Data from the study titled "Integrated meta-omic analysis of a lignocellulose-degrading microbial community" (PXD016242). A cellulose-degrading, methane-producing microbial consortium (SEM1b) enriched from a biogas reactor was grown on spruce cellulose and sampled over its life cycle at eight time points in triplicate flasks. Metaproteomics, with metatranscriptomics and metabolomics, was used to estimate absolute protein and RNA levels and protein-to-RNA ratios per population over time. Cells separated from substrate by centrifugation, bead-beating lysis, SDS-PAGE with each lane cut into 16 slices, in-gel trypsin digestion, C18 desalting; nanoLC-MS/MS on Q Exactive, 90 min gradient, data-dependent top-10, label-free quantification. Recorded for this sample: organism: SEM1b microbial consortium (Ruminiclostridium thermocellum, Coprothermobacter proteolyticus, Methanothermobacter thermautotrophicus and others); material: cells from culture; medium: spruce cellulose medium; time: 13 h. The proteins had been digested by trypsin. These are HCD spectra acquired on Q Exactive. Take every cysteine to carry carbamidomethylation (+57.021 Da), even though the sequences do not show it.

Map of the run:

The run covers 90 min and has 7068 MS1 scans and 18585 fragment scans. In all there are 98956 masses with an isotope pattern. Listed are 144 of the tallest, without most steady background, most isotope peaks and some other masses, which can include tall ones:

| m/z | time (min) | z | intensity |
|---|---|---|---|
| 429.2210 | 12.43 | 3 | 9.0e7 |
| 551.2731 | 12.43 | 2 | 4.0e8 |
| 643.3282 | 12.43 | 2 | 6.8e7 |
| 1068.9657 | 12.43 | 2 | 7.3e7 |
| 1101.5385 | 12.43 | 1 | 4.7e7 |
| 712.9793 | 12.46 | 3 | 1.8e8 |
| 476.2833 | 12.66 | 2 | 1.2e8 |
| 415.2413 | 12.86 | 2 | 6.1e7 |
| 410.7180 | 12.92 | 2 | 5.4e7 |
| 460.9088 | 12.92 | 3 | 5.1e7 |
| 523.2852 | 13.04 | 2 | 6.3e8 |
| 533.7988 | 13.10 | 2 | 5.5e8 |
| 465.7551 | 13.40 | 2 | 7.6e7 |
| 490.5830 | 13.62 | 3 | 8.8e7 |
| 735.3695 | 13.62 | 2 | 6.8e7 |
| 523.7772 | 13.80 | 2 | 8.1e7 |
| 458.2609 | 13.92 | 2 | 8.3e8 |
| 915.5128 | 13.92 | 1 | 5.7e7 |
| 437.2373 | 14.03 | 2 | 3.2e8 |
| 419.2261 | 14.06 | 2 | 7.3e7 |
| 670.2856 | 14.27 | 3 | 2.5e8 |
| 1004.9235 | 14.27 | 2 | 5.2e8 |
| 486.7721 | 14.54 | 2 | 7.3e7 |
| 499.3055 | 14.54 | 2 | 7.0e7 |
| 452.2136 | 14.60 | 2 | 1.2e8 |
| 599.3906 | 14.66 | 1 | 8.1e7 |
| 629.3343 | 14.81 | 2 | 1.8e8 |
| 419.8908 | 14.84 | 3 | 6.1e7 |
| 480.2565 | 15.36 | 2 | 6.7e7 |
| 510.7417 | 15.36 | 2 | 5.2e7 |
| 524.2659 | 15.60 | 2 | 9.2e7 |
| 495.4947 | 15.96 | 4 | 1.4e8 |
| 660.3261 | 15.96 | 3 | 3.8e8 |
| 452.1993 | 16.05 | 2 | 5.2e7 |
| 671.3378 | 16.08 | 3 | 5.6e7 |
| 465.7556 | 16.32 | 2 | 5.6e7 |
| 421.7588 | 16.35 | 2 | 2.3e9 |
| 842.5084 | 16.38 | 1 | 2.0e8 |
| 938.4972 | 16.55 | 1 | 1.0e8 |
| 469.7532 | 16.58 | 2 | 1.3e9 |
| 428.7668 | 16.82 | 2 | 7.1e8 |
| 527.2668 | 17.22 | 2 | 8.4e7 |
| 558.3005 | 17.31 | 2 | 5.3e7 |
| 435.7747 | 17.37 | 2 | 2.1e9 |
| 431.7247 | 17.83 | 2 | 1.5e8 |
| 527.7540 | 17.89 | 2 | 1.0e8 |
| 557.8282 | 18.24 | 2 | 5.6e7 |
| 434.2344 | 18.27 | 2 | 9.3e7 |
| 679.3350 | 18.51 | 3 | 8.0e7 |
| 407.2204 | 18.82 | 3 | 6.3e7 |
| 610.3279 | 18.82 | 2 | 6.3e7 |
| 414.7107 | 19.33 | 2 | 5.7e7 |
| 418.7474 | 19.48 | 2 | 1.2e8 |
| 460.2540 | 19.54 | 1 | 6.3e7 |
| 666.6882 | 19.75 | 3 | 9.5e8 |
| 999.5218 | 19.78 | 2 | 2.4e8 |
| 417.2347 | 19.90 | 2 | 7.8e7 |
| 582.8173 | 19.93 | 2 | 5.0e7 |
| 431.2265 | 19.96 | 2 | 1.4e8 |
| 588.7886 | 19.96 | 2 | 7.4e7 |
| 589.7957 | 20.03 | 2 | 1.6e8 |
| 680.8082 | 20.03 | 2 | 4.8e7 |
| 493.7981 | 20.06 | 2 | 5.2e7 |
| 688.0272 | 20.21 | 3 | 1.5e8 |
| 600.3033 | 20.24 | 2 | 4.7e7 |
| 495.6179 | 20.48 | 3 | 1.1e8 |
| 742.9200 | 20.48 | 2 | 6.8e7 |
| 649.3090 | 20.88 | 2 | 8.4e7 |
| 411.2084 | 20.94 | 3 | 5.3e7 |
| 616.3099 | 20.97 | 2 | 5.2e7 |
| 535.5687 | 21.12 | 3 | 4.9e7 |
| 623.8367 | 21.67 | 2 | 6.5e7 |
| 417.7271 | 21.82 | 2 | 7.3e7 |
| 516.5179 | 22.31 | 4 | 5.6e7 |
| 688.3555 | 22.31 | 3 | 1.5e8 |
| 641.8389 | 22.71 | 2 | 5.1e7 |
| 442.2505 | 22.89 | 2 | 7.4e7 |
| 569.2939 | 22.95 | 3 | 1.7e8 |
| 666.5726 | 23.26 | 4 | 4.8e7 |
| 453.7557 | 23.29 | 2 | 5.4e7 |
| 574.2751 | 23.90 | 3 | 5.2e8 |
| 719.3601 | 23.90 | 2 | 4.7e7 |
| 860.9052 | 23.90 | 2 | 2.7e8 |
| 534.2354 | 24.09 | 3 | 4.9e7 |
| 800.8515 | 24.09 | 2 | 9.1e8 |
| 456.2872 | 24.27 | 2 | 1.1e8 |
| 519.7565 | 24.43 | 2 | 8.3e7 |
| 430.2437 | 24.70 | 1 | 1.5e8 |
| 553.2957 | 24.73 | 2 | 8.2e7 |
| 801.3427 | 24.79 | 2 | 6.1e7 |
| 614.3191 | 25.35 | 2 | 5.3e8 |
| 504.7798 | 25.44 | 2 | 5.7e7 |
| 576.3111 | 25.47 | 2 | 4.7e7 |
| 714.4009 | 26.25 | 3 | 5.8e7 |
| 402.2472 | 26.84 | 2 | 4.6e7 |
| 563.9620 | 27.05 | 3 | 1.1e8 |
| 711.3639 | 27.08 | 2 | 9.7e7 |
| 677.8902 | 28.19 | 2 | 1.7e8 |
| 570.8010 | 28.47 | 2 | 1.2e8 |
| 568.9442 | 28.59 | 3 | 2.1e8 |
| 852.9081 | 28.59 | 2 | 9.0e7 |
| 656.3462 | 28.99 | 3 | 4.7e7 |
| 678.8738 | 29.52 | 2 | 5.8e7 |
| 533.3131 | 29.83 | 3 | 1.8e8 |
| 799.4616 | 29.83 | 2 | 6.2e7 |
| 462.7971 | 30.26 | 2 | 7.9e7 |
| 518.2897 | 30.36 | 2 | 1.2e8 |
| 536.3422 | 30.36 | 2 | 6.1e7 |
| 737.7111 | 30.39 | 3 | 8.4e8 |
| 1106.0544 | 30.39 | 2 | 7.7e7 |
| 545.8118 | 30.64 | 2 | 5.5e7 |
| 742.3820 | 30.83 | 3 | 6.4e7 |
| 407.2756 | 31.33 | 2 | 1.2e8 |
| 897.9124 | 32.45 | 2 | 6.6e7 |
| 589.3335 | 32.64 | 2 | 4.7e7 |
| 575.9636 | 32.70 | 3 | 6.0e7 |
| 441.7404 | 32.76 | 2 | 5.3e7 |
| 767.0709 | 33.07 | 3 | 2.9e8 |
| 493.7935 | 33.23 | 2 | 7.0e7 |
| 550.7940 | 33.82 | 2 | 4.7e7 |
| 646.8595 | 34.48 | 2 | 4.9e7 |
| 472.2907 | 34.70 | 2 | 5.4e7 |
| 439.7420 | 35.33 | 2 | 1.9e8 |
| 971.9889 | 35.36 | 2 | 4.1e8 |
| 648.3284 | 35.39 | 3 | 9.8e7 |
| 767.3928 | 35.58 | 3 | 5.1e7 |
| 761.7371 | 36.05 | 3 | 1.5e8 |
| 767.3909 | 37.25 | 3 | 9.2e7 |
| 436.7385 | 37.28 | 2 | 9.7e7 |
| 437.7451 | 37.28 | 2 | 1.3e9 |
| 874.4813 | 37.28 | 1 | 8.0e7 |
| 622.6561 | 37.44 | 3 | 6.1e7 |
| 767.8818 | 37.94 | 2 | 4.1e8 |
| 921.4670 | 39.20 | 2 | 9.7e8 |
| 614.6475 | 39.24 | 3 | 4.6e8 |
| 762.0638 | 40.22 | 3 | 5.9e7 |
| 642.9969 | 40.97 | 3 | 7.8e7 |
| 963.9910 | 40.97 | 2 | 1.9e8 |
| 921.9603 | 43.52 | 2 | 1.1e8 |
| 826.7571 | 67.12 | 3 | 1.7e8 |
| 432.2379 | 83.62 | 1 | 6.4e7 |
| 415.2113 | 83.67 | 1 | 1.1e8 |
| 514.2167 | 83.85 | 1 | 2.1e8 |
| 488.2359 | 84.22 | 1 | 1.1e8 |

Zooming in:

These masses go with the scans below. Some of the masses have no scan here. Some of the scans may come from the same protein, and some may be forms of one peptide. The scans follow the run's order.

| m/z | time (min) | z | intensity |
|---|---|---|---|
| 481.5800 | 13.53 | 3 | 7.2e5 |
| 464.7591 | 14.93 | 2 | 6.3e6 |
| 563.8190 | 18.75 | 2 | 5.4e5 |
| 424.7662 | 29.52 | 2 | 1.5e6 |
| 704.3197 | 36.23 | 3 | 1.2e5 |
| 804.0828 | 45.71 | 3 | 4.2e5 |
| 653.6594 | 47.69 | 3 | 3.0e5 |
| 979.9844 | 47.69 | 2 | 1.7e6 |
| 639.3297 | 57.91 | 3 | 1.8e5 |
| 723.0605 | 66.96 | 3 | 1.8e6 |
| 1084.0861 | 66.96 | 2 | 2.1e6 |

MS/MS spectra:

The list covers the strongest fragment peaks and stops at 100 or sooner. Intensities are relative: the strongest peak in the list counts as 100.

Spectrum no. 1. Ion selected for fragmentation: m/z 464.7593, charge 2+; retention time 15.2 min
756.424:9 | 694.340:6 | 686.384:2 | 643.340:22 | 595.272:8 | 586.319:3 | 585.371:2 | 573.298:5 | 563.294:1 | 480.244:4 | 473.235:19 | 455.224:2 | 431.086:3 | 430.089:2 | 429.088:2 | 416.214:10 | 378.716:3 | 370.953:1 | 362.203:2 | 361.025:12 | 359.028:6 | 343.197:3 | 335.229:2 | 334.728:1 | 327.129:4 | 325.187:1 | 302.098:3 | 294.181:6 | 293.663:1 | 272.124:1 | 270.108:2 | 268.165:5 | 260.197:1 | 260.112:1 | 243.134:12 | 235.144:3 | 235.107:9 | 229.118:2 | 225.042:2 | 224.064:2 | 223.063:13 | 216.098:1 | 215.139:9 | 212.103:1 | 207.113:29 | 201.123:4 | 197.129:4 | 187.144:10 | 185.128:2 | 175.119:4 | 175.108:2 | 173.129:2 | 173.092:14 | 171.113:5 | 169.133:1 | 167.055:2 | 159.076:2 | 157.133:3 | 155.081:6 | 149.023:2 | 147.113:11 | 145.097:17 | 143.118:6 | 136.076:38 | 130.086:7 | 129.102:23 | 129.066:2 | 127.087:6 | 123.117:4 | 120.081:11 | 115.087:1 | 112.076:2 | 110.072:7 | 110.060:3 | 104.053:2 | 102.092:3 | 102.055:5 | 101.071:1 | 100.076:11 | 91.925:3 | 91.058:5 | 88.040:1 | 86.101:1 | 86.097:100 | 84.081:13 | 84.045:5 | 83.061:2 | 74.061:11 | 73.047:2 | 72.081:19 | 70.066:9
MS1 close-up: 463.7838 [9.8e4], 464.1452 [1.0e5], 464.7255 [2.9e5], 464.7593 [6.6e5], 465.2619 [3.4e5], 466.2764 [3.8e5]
Best hit: ATLGIGPGDK
Estimated probability: 99%
Ions assigned:
mz,ion
70.066,immonium P
74.061,immonium T
84.081,immonium K-NH3
86.097,immonium L/I
88.040,immonium D
129.102,y1-H2O
130.086,y1-NH3
145.097,a2
147.113,y1
155.081,b2-H2O
173.092,b2
212.103,int(GPG)
268.165,b3-H2O
270.108,int(PGD)
293.663,y6^2
325.187,b4-H2O
327.129,int(GPGD)
343.197,b4
378.716,y8^2
416.214,y4
455.224,y5-H2O
473.235,y5
586.319,y6
643.340,y7
756.424,y8

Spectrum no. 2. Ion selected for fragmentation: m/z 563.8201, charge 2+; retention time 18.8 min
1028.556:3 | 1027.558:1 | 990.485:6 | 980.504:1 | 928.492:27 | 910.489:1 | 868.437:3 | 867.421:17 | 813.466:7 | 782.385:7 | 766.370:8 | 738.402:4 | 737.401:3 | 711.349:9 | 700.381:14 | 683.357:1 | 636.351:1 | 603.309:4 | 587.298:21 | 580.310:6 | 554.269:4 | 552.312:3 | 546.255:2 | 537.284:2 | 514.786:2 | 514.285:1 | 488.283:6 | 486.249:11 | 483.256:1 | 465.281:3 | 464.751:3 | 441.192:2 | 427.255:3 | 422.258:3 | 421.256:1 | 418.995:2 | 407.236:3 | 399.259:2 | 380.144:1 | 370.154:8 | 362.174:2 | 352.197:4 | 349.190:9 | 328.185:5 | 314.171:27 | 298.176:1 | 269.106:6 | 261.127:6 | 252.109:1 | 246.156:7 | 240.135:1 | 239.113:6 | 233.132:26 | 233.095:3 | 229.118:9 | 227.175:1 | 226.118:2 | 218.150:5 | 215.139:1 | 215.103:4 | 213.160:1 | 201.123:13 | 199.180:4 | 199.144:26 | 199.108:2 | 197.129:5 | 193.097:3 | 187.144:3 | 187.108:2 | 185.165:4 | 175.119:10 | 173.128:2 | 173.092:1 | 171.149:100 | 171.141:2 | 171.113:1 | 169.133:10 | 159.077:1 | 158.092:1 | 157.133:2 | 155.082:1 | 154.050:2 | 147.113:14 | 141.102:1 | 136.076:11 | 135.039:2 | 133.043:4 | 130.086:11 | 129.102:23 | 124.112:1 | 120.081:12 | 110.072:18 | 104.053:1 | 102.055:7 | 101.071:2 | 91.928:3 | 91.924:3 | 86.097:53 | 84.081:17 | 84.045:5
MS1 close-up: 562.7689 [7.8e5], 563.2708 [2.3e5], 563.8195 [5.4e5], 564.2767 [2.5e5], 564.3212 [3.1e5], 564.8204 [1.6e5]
Best hit: VVDLITHMAK
Estimated probability: 99%
Ions assigned:
mz,ion
84.081,immonium K-NH3
86.097,immonium L/I
104.053,immonium M
110.072,immonium H
129.102,y1-H2O
130.086,y1-NH3
147.113,y1
171.149,a2
187.108,int(VD-CO)
187.144,int(IT-CO)
197.129,int(IT-H2O)
199.144,b2
199.180,int(LI-CO)
201.123,y2-NH3
215.103,int(VD)
215.139,int(IT)
218.150,y2
227.175,int(LI)
229.118,int(DL)
239.113,int(TH)
269.106,int(HM)
314.171,b3
328.185,int(VDL)
349.190,y3
352.197,int(ITH)
370.154,int(THM)
399.259,a4
407.236,y7^2
427.255,b4
441.192,int(THMA)
464.751,y8^2
465.281,int(LITH)
486.249,y4
514.285,y9^2
514.786,y9^2 M+1
587.298,y5
683.357,y6-NH3
700.381,y6
813.466,y7
910.489,y8-H2O
928.492,y8
1027.558,y9

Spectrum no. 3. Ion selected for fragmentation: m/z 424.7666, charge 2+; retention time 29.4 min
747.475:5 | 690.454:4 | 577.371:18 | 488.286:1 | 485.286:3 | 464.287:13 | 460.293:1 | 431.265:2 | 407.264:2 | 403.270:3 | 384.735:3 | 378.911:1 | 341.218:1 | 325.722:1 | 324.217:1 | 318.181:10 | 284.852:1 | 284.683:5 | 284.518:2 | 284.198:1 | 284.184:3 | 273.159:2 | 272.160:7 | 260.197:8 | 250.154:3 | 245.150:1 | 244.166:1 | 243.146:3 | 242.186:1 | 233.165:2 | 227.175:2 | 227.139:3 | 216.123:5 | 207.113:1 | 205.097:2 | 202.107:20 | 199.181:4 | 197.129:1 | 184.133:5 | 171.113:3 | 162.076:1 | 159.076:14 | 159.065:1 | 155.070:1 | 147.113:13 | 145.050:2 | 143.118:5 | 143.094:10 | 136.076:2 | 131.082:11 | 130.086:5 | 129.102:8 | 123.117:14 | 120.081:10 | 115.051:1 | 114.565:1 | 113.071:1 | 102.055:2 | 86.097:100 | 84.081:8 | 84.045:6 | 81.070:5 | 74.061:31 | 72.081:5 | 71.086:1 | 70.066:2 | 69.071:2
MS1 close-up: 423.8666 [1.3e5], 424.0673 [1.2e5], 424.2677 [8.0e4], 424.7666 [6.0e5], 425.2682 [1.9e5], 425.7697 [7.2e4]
Best hit: TGIIGFIK
Estimated probability: 50%
Not ruled out: TGILGFIK [50%]
Ions assigned (best match):
mz,ion
74.061,a1
84.081,immonium K-NH3
86.097,immonium L/I
120.081,immonium F
129.102,y1-H2O
130.086,y1-NH3
131.082,a2
143.118,int(GI-CO)
147.113,y1
159.076,b2
171.113,int(GI)
199.181,int(II-CO)
205.097,int(GF)
227.175,int(II)
242.186,y2-H2O
244.166,a3
260.197,y2
272.160,b3
284.198,int(GII)
318.181,int(IGF)
341.218,int(GIIG)
407.264,y3
431.265,int(IIGF)
464.287,y4
577.371,y5
690.454,y6
747.475,y7

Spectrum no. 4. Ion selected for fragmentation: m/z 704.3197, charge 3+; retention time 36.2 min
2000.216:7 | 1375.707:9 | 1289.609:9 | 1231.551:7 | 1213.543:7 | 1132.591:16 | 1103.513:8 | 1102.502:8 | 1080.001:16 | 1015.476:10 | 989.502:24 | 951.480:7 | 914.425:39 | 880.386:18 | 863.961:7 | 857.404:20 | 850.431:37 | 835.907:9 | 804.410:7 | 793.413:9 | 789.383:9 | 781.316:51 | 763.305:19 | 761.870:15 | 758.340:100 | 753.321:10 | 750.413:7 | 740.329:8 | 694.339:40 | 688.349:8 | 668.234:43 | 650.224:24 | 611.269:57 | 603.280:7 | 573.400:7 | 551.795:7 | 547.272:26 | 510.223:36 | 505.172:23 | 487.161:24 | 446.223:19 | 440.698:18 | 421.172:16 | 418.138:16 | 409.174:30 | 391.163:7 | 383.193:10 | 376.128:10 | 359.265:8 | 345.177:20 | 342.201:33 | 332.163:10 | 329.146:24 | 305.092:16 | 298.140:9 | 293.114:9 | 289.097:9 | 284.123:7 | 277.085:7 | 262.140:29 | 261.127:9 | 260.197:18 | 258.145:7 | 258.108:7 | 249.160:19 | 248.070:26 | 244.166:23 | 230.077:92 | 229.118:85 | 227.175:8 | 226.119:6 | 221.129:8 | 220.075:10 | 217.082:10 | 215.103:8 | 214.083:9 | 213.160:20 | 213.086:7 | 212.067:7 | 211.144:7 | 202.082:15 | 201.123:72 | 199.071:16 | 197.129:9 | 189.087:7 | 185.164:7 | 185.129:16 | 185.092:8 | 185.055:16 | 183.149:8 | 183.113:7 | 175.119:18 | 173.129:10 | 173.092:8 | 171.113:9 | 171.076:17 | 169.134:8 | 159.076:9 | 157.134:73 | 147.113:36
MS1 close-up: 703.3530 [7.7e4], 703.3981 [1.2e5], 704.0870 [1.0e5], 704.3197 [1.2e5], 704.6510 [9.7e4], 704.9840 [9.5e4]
Best hit: SCGAEYIVESTGVFTTM[Oxidation]DK
Estimated probability: 99%
Ions assigned:
mz,ion
147.113,y1
220.075,a2
248.070,b2
258.108,int(GAE)
258.145,int(TGV)
262.140,y2
289.097,int(CGA)
305.092,b3
342.201,int(IVE)
345.177,y3-CH4SO
376.128,b4
391.163,y3-H2O
409.174,y3
418.138,int(CGAE)
421.172,int(GAEY)
446.223,y4-CH4SO
487.161,b5-H2O
505.172,b5
510.223,y4
547.272,y5-CH4SO
611.269,y5
650.224,b6-H2O
668.234,b6
694.339,y6-CH4SO
740.329,y6-H2O
753.321,a7
758.340,y6
763.305,b7-H2O
781.316,b7
793.413,y7-CH4SO
850.431,y8-CH4SO
857.404,y7
880.386,b8
914.425,y8
951.480,y9-CH4SO
1015.476,y9
1102.502,y10
1103.513,y10 M+1
1213.543,y11-H2O
1231.551,y11

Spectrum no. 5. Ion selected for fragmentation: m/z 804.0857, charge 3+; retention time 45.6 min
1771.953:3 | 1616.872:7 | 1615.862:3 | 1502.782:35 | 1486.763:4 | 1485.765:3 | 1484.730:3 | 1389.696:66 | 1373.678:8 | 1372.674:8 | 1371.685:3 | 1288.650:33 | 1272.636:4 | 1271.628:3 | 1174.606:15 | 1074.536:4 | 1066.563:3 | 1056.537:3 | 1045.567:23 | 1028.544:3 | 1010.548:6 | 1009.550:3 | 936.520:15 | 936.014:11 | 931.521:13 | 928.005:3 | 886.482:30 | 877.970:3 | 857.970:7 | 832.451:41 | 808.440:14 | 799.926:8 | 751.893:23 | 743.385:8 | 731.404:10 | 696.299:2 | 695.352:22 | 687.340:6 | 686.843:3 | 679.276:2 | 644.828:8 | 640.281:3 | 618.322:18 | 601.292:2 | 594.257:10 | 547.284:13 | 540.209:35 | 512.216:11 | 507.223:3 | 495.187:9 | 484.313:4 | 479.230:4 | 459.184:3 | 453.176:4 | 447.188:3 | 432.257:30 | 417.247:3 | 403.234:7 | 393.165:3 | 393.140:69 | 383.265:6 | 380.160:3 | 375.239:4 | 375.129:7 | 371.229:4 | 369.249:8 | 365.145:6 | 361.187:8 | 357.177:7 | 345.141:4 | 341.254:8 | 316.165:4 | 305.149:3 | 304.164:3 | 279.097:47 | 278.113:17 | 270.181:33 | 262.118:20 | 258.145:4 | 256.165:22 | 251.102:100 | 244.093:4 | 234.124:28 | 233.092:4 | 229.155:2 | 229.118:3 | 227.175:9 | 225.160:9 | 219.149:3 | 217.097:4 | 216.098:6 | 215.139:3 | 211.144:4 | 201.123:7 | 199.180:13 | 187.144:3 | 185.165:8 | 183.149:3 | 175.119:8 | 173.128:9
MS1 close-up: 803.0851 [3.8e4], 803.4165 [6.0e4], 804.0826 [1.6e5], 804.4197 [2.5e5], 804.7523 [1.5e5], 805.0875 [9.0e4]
Best hit: DYNFVGVIITNENVTLADKER
Estimated probability: 90%
Ions assigned:
mz,ion
173.128,int(VT-CO)
175.119,y1
187.144,int(IT-CO)
199.180,int(II-CO)
201.123,int(VT)
215.139,int(IT)
216.098,int(TN)
227.175,int(II)
234.124,int(NF-CO)
244.093,int(NE)
251.102,a2
256.165,int(VGV)
258.145,int(KE)
262.118,int(NF)
270.181,int(GVI)
278.113,int(YN)
279.097,b2
304.164,y2
345.141,int(TNE)
361.187,int(NFV)
365.145,a3
369.249,int(VGVI)
375.129,b3-H2O
383.265,int(GVII)
393.140,b3
403.234,int(FVGV)
432.257,y3
459.184,int(TNEN)
512.216,a4
540.209,b4
547.284,y4
601.292,y5-NH3
618.322,y5
644.828,y11^2
679.276,b6-NH3
686.843,y12-NH3^2
695.352,y12^2
696.299,b6
731.404,y6
743.385,y13-NH3^2
751.893,y13^2
799.926,y14-NH3^2
808.440,y14^2
832.451,y7
857.970,y15^2
877.970,y16-NH3^2
886.482,y16^2
931.521,y8
936.014,y17^2
936.520,y17^2 M+1
1009.550,y18^2
1028.544,y9-NH3
1045.567,y9
1066.563,y19^2
1174.606,y10
1271.628,y11-NH3
1272.636,y11-NH3 M+1
1288.650,y11
1371.685,y12-H2O
1372.674,y12-NH3
1373.678,y12-NH3 M+1
1389.696,y12
1485.765,y13-NH3
1486.763,y13-NH3 M+1
1502.782,y13
1615.862,y14
1771.953,y16

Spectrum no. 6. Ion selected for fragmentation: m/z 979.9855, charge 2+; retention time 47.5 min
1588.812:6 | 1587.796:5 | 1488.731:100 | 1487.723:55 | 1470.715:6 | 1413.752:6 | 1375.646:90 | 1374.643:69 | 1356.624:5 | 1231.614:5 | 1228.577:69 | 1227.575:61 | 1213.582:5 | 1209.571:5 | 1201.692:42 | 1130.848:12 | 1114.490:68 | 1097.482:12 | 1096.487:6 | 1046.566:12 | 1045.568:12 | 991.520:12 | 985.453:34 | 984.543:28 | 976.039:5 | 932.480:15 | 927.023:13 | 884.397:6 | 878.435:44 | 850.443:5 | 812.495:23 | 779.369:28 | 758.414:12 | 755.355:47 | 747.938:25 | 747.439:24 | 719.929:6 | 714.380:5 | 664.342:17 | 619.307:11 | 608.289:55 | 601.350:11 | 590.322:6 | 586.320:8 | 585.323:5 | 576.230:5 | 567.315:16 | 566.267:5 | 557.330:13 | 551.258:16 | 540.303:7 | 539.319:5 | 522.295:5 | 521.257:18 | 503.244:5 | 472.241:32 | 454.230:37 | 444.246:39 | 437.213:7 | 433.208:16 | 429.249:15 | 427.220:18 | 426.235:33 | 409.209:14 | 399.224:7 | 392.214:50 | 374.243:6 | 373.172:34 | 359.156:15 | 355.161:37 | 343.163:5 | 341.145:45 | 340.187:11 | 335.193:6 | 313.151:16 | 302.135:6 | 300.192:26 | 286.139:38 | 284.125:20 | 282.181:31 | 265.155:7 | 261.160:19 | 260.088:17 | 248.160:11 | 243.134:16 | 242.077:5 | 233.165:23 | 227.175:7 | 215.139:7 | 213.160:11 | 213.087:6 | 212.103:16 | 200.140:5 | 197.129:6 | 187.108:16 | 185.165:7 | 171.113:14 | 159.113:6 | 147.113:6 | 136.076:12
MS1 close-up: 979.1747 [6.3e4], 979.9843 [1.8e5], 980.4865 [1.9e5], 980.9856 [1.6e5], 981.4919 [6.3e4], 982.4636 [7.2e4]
Best hit: LGDSVLFIETEFSEGSTK
Estimated probability: 99%
Ions assigned:
mz,ion
147.113,y1
171.113,b2
242.077,int(GDS-H2O)
248.160,y2
260.088,int(GDS)
282.181,int(SVL-H2O)
284.125,int(DSV-H2O)
286.139,b3
300.192,int(SVL)
302.135,int(DSV)
335.193,y3
355.161,b4-H2O
359.156,int(GDSV)
373.172,b4
374.243,int(LFI)
392.214,y4
444.246,a5
454.230,b5-H2O
472.241,b5
503.244,y5-H2O
521.257,y5
557.330,a6
567.315,b6-H2O
585.323,b6
608.289,y6
714.380,b7-H2O
755.355,y7
884.397,y8
985.453,y9
1096.487,y10-H2O
1114.490,y10
1209.571,y11-H2O
1227.575,y11
1228.577,y11 M+1
1356.624,y12-H2O
1374.643,y12
1375.646,y12 M+1
1487.723,y13

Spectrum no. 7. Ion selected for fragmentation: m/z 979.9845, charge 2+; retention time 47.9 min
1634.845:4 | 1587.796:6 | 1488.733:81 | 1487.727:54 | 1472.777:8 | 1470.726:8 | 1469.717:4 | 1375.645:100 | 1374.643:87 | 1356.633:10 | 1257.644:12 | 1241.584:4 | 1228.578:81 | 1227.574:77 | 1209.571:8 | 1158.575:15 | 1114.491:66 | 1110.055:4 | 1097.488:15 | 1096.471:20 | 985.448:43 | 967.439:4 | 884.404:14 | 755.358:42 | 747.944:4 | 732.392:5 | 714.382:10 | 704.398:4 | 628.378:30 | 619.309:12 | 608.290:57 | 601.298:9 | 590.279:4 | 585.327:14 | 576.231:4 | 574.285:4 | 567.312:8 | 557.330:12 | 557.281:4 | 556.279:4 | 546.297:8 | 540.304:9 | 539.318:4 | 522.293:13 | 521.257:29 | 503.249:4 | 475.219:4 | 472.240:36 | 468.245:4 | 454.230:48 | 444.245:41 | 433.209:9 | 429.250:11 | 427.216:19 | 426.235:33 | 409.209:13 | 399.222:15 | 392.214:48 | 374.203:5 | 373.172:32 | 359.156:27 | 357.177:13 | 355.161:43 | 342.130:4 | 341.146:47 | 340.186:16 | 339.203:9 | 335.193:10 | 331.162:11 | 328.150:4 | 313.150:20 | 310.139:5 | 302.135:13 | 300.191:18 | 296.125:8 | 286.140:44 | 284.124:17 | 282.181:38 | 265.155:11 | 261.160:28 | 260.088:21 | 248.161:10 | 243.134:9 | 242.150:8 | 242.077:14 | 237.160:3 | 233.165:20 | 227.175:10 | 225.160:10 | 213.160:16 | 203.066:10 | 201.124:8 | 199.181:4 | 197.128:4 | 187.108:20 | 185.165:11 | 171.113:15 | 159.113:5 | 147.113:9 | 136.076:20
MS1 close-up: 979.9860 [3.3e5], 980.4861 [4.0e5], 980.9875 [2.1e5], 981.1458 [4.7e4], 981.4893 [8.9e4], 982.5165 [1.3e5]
Same precursor as scan 6 and at about the same time. Shared peaks include that scan's y6, y7, y8, y9, y10, y11, y12 and y13.
Best hit: LGDSVLFIETEFSEGSTK
Estimated probability: 99%
Ions assigned:
mz,ion
147.113,y1
159.113,int(SV-CO)
171.113,b2
185.165,int(VL-CO)
187.108,int(SV)
203.066,int(DS)
213.160,int(VL)
233.165,int(LF-CO)
242.077,int(GDS-H2O)
243.134,int(IE)
248.161,y2
260.088,int(GDS)
261.160,int(LF)
282.181,int(SVL-H2O)
284.124,int(DSV-H2O)
286.140,b3
300.191,int(SVL)
302.135,int(DSV)
335.193,y3
355.161,b4-H2O
359.156,int(GDSV)
373.172,b4
374.203,y4-H2O
392.214,y4
444.245,a5
454.230,b5-H2O
472.240,b5
503.249,y5-H2O
521.257,y5
557.330,a6
567.312,b6-H2O
585.327,b6
590.279,y6-H2O
608.290,y6
704.398,a7
714.382,b7-H2O
732.392,b7
755.358,y7
884.404,y8
967.439,y9-H2O
985.448,y9
1096.471,y10-H2O
1114.491,y10
1209.571,y11-H2O
1227.574,y11
1228.578,y11 M+1
1356.633,y12-H2O
1374.643,y12
1375.645,y12 M+1
1469.717,y13-H2O
1487.727,y13
1488.733,y13 M+1

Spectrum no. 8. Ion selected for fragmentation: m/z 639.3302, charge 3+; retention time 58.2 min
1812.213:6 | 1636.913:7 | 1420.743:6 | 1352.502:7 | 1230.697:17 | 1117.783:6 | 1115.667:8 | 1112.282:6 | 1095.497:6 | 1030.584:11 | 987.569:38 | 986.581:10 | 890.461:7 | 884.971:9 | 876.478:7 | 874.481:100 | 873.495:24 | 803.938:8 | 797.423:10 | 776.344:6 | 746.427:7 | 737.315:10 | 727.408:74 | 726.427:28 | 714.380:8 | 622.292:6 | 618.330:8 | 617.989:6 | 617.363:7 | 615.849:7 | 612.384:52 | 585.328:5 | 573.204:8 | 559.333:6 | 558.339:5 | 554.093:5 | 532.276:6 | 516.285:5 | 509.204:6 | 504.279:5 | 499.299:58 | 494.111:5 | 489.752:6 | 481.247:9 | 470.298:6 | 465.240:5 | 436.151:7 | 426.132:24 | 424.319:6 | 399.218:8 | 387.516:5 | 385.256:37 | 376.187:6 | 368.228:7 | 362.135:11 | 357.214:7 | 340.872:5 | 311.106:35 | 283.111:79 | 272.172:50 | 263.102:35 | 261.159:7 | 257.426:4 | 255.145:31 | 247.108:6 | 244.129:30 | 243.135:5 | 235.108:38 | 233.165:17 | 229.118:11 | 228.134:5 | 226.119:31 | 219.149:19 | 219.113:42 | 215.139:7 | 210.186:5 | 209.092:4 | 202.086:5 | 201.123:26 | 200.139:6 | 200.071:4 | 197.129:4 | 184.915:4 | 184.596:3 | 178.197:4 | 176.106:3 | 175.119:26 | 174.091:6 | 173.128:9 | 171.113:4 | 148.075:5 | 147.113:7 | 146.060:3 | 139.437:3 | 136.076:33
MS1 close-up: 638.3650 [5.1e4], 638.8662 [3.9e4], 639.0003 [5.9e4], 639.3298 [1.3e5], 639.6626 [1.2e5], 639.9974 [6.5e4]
Best hit: no confident match

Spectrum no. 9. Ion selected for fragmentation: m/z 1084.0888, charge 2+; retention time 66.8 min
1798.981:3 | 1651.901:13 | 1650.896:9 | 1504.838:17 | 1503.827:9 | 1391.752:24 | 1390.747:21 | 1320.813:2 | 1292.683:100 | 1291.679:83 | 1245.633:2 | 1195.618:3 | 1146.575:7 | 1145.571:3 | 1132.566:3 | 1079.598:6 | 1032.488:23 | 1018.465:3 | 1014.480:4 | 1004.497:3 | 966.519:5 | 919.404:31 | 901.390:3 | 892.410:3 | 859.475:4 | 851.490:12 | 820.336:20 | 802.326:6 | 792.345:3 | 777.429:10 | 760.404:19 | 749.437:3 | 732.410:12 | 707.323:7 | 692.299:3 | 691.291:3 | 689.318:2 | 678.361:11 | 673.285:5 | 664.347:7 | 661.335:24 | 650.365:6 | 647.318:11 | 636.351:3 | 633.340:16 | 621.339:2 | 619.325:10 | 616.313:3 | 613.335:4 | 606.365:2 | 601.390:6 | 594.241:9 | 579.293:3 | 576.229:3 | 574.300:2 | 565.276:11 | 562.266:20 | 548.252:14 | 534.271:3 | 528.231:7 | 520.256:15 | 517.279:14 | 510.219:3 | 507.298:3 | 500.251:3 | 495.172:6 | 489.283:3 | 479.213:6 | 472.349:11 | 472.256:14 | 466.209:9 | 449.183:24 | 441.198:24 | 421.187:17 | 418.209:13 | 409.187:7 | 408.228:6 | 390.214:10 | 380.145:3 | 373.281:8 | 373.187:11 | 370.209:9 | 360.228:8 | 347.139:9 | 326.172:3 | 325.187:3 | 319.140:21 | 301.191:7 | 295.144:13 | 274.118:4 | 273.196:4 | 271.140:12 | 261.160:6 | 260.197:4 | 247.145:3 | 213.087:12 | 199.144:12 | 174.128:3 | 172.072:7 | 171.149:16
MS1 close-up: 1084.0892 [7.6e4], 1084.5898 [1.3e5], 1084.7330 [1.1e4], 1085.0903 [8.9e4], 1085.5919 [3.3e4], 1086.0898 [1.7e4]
Best hit: VVGNFFLVPDIDSYEVLLK
Estimated probability: 99%
Ions assigned:
mz,ion
171.149,a2
199.144,b2
260.197,y2
271.140,int(VGN)
319.140,int(GNF)
326.172,int(PDI)
360.228,int(FLV)
370.209,b4
373.281,y3
380.145,int(SYE)
408.228,int(FFL)
409.187,int(NFF)
418.209,int(VGNF)
441.198,int(PDID)
466.209,int(GNFF)
472.349,y4
479.213,int(IDSY)
489.283,a5
495.172,int(DSYE)
500.251,b5-NH3
507.298,int(FFLV)
517.279,b5
528.231,int(PDIDS)
601.390,y5
636.351,a6
647.318,b6-NH3
664.347,b6
691.291,int(PDIDSY)
749.437,a7
760.404,b7-NH3
777.429,b7
851.490,y7
859.475,b8-NH3
966.519,y8
1079.598,y9
1291.679,y11
1292.683,y11 M+1
1390.747,y12
1391.752,y12 M+1
1503.827,y13
1504.838,y13 M+1
1650.896,y14
1651.901,y14 M+1

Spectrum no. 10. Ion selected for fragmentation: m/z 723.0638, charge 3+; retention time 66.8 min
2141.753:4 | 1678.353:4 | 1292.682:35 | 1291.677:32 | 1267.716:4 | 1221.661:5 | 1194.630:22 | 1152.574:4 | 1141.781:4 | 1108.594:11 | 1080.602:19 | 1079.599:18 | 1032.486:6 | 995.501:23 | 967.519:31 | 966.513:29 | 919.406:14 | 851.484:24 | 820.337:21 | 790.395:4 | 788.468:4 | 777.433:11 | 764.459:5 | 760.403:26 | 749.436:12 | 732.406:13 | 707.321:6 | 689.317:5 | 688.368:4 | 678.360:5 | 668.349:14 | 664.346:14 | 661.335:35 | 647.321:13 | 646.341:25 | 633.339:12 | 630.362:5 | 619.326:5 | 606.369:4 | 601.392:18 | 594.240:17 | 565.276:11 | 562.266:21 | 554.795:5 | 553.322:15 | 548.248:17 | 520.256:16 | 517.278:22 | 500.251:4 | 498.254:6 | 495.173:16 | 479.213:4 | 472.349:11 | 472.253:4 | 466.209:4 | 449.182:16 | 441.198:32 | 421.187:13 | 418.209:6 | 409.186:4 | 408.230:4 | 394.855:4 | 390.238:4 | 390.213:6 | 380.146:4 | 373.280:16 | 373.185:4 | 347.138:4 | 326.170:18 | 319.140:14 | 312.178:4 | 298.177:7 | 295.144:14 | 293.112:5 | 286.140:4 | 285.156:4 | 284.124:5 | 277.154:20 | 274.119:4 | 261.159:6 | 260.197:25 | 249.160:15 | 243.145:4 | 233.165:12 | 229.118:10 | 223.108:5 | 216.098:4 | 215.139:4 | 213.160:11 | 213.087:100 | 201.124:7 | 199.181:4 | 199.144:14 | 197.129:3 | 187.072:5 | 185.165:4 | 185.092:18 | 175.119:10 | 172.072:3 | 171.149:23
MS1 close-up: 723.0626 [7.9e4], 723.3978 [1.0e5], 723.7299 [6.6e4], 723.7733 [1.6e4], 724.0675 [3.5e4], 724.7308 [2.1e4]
Same neutral mass as scan 9, in a different charge state and at about the same time. The peaks in common include scan 9's y2, y3, y4, y5, y7, y8, y9 and y11.
Best hit: VVGNFFLVPDIDSYEVLLK
Estimated probability: 99%
Ions assigned:
mz,ion
171.149,a2
199.144,b2
260.197,y2
319.140,int(GNF)
326.170,int(PDI)
373.280,y3
380.146,int(SYE)
408.230,int(FFL)
409.186,int(NFF)
418.209,int(VGNF)
441.198,int(PDID)
466.209,int(GNFF)
472.349,y4
479.213,int(IDSY)
495.173,int(DSYE)
500.251,b5-NH3
517.278,b5
601.392,y5
646.341,y11^2
647.321,b6-NH3
664.346,b6
749.436,a7
760.403,b7-NH3
764.459,y6
777.433,b7
851.484,y7
966.513,y8
967.519,y8 M+1
1079.599,y9
1080.602,y9 M+1
1194.630,y10
1291.677,y11
1292.682,y11 M+1

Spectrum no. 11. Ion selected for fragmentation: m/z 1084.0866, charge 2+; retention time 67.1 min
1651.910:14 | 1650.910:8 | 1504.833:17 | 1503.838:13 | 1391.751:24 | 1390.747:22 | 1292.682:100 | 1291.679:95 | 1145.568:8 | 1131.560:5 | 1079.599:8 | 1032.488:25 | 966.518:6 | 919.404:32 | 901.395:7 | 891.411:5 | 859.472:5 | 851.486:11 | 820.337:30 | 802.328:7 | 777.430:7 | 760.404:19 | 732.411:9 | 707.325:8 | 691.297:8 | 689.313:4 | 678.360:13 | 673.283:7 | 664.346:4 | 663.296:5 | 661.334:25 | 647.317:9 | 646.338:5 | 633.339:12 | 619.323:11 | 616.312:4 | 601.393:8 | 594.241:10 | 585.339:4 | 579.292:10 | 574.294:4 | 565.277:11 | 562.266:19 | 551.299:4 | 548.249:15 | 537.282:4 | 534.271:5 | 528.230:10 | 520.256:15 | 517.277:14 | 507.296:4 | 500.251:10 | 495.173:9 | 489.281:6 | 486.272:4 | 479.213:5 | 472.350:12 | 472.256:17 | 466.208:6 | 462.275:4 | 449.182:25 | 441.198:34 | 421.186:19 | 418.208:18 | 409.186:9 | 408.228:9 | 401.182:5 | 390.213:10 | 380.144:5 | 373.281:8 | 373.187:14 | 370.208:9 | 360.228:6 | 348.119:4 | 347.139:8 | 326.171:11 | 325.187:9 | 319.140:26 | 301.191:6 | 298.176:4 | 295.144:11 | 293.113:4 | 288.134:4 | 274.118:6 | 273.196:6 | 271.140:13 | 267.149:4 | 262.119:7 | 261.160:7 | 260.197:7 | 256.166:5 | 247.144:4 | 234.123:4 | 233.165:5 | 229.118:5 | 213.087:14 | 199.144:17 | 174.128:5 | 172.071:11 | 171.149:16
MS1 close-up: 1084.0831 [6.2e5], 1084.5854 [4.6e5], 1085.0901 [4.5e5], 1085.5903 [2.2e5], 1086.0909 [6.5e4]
Same precursor as scan 9 and at about the same time. The peaks in common include scan 9's y5, y7, y8, y9, y11, y12, y13 and y14.
Best hit: VVGNFFLVPDIDSYEVLLK
Estimated probability: 99%
Ions assigned:
mz,ion
171.149,a2
199.144,b2
256.166,b3
260.197,y2
271.140,int(VGN)
319.140,int(GNF)
326.171,int(PDI)
360.228,int(FLV)
370.208,b4
373.281,y3
380.144,int(SYE)
408.228,int(FFL)
409.186,int(NFF)
418.208,int(VGNF)
441.198,int(PDID)
466.208,int(GNFF)
472.350,y4
479.213,int(IDSY)
489.281,a5
495.173,int(DSYE)
500.251,b5-NH3
507.296,int(FFLV)
517.277,b5
528.230,int(PDIDS)
601.393,y5
646.338,y11^2
647.317,b6-NH3
664.346,b6
691.297,int(PDIDSY)
760.404,b7-NH3
777.430,b7
851.486,y7
859.472,b8-NH3
966.518,y8
1079.599,y9
1291.679,y11
1292.682,y11 M+1
1390.747,y12
1391.751,y12 M+1
1503.838,y13
1504.833,y13 M+1
1650.910,y14
1651.910,y14 M+1

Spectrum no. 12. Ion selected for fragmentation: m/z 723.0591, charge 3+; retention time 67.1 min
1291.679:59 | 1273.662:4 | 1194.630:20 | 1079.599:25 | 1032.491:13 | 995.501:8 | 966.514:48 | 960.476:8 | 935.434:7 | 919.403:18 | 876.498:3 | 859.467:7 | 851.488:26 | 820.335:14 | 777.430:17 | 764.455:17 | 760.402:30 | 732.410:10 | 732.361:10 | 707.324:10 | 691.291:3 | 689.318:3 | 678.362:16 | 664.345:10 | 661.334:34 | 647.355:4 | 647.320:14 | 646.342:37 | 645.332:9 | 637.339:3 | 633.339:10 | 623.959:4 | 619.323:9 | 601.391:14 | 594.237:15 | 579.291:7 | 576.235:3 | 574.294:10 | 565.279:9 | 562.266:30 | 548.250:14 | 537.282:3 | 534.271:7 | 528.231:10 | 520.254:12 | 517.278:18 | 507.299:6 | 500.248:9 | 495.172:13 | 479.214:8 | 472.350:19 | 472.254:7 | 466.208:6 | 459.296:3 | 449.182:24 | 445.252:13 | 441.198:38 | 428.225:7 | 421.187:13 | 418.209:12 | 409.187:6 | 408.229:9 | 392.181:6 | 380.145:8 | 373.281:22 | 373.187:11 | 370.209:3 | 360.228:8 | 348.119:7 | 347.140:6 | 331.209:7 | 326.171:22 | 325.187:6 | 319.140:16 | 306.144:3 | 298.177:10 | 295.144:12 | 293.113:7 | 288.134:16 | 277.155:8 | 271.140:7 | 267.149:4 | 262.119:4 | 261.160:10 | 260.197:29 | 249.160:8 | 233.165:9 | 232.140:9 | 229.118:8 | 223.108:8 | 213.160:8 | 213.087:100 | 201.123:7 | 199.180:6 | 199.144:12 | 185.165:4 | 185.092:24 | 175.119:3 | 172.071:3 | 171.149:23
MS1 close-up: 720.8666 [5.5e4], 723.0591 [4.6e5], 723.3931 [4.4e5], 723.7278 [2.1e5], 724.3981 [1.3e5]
The same neutral mass as scan 11, at another charge and at about the same time. Recurring here: that scan's y3, y4, y5, y7, y8, y9, y11 and y11^2.
Best hit: VVGNFFLVPDIDSYEVLLK
Estimated probability: 99%
Ions assigned:
mz,ion
171.149,a2
199.144,b2
260.197,y2
271.140,int(VGN)
319.140,int(GNF)
326.171,int(PDI)
360.228,int(FLV)
370.209,b4
373.281,y3
380.145,int(SYE)
392.181,int(YEV)
408.229,int(FFL)
409.187,int(NFF)
418.209,int(VGNF)
441.198,int(PDID)
466.208,int(GNFF)
472.350,y4
479.214,int(IDSY)
495.172,int(DSYE)
500.248,b5-NH3
507.299,int(FFLV)
517.278,b5
528.231,int(PDIDS)
601.391,y5
637.339,y11-H2O^2
646.342,y11^2
647.320,b6-NH3
664.345,b6
691.291,int(PDIDSY)
760.402,b7-NH3
764.455,y6
777.430,b7
851.488,y7
859.467,b8-NH3
876.498,b8
966.514,y8
1079.599,y9
1194.630,y10
1273.662,y11-H2O
1291.679,y11

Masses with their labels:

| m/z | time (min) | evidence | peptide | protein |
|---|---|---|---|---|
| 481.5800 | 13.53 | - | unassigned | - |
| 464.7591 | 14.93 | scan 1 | ATLGIGPGDK | mer |
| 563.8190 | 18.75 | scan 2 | VVDLITHMAK | gapA |
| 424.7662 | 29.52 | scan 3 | TGIIGFIK (I or L uncertain) | Flavodoxin (A0A7J4MVQ3) |
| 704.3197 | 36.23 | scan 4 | SCGAEYIVESTGVFTTM[Oxidation]DK | gapA |
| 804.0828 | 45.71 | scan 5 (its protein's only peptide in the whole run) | DYNFVGVIITNENVTLADKER | Glycine reductase complex component B subunits alpha and beta (Selenoprotein PB alpha/beta) (B5Y743) (rests on one peptide) |
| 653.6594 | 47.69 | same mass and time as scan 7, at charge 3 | LGDSVLFIETEFSEGSTK | CheC, inhibitor of MCP methylation (A3DCQ1) |
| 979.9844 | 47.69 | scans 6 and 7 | LGDSVLFIETEFSEGSTK | CheC, inhibitor of MCP methylation (A3DCQ1) |
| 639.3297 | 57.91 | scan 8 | unassigned | - |
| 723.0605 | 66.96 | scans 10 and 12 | VVGNFFLVPDIDSYEVLLK | CheC, inhibitor of MCP methylation (A3DCQ1) |
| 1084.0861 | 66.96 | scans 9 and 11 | VVGNFFLVPDIDSYEVLLK | CheC, inhibitor of MCP methylation (A3DCQ1) |

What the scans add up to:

- Scans 2 and 4: 2 peptides of Glyceraldehyde-3-phosphate dehydrogenase (gapA, L7VQV2, Thermoclostridium stercorarium). These scans cover residues 88-106 and 323-332 of its 336 residues.
- Scans 6, 7, 9, 10, 11 and 12: 2 peptides of CheC, inhibitor of MCP methylation (Cthe_0492, A3DCQ1, Acetivibrio thermocellus). These scans cover residues 164-200 of its 206 residues.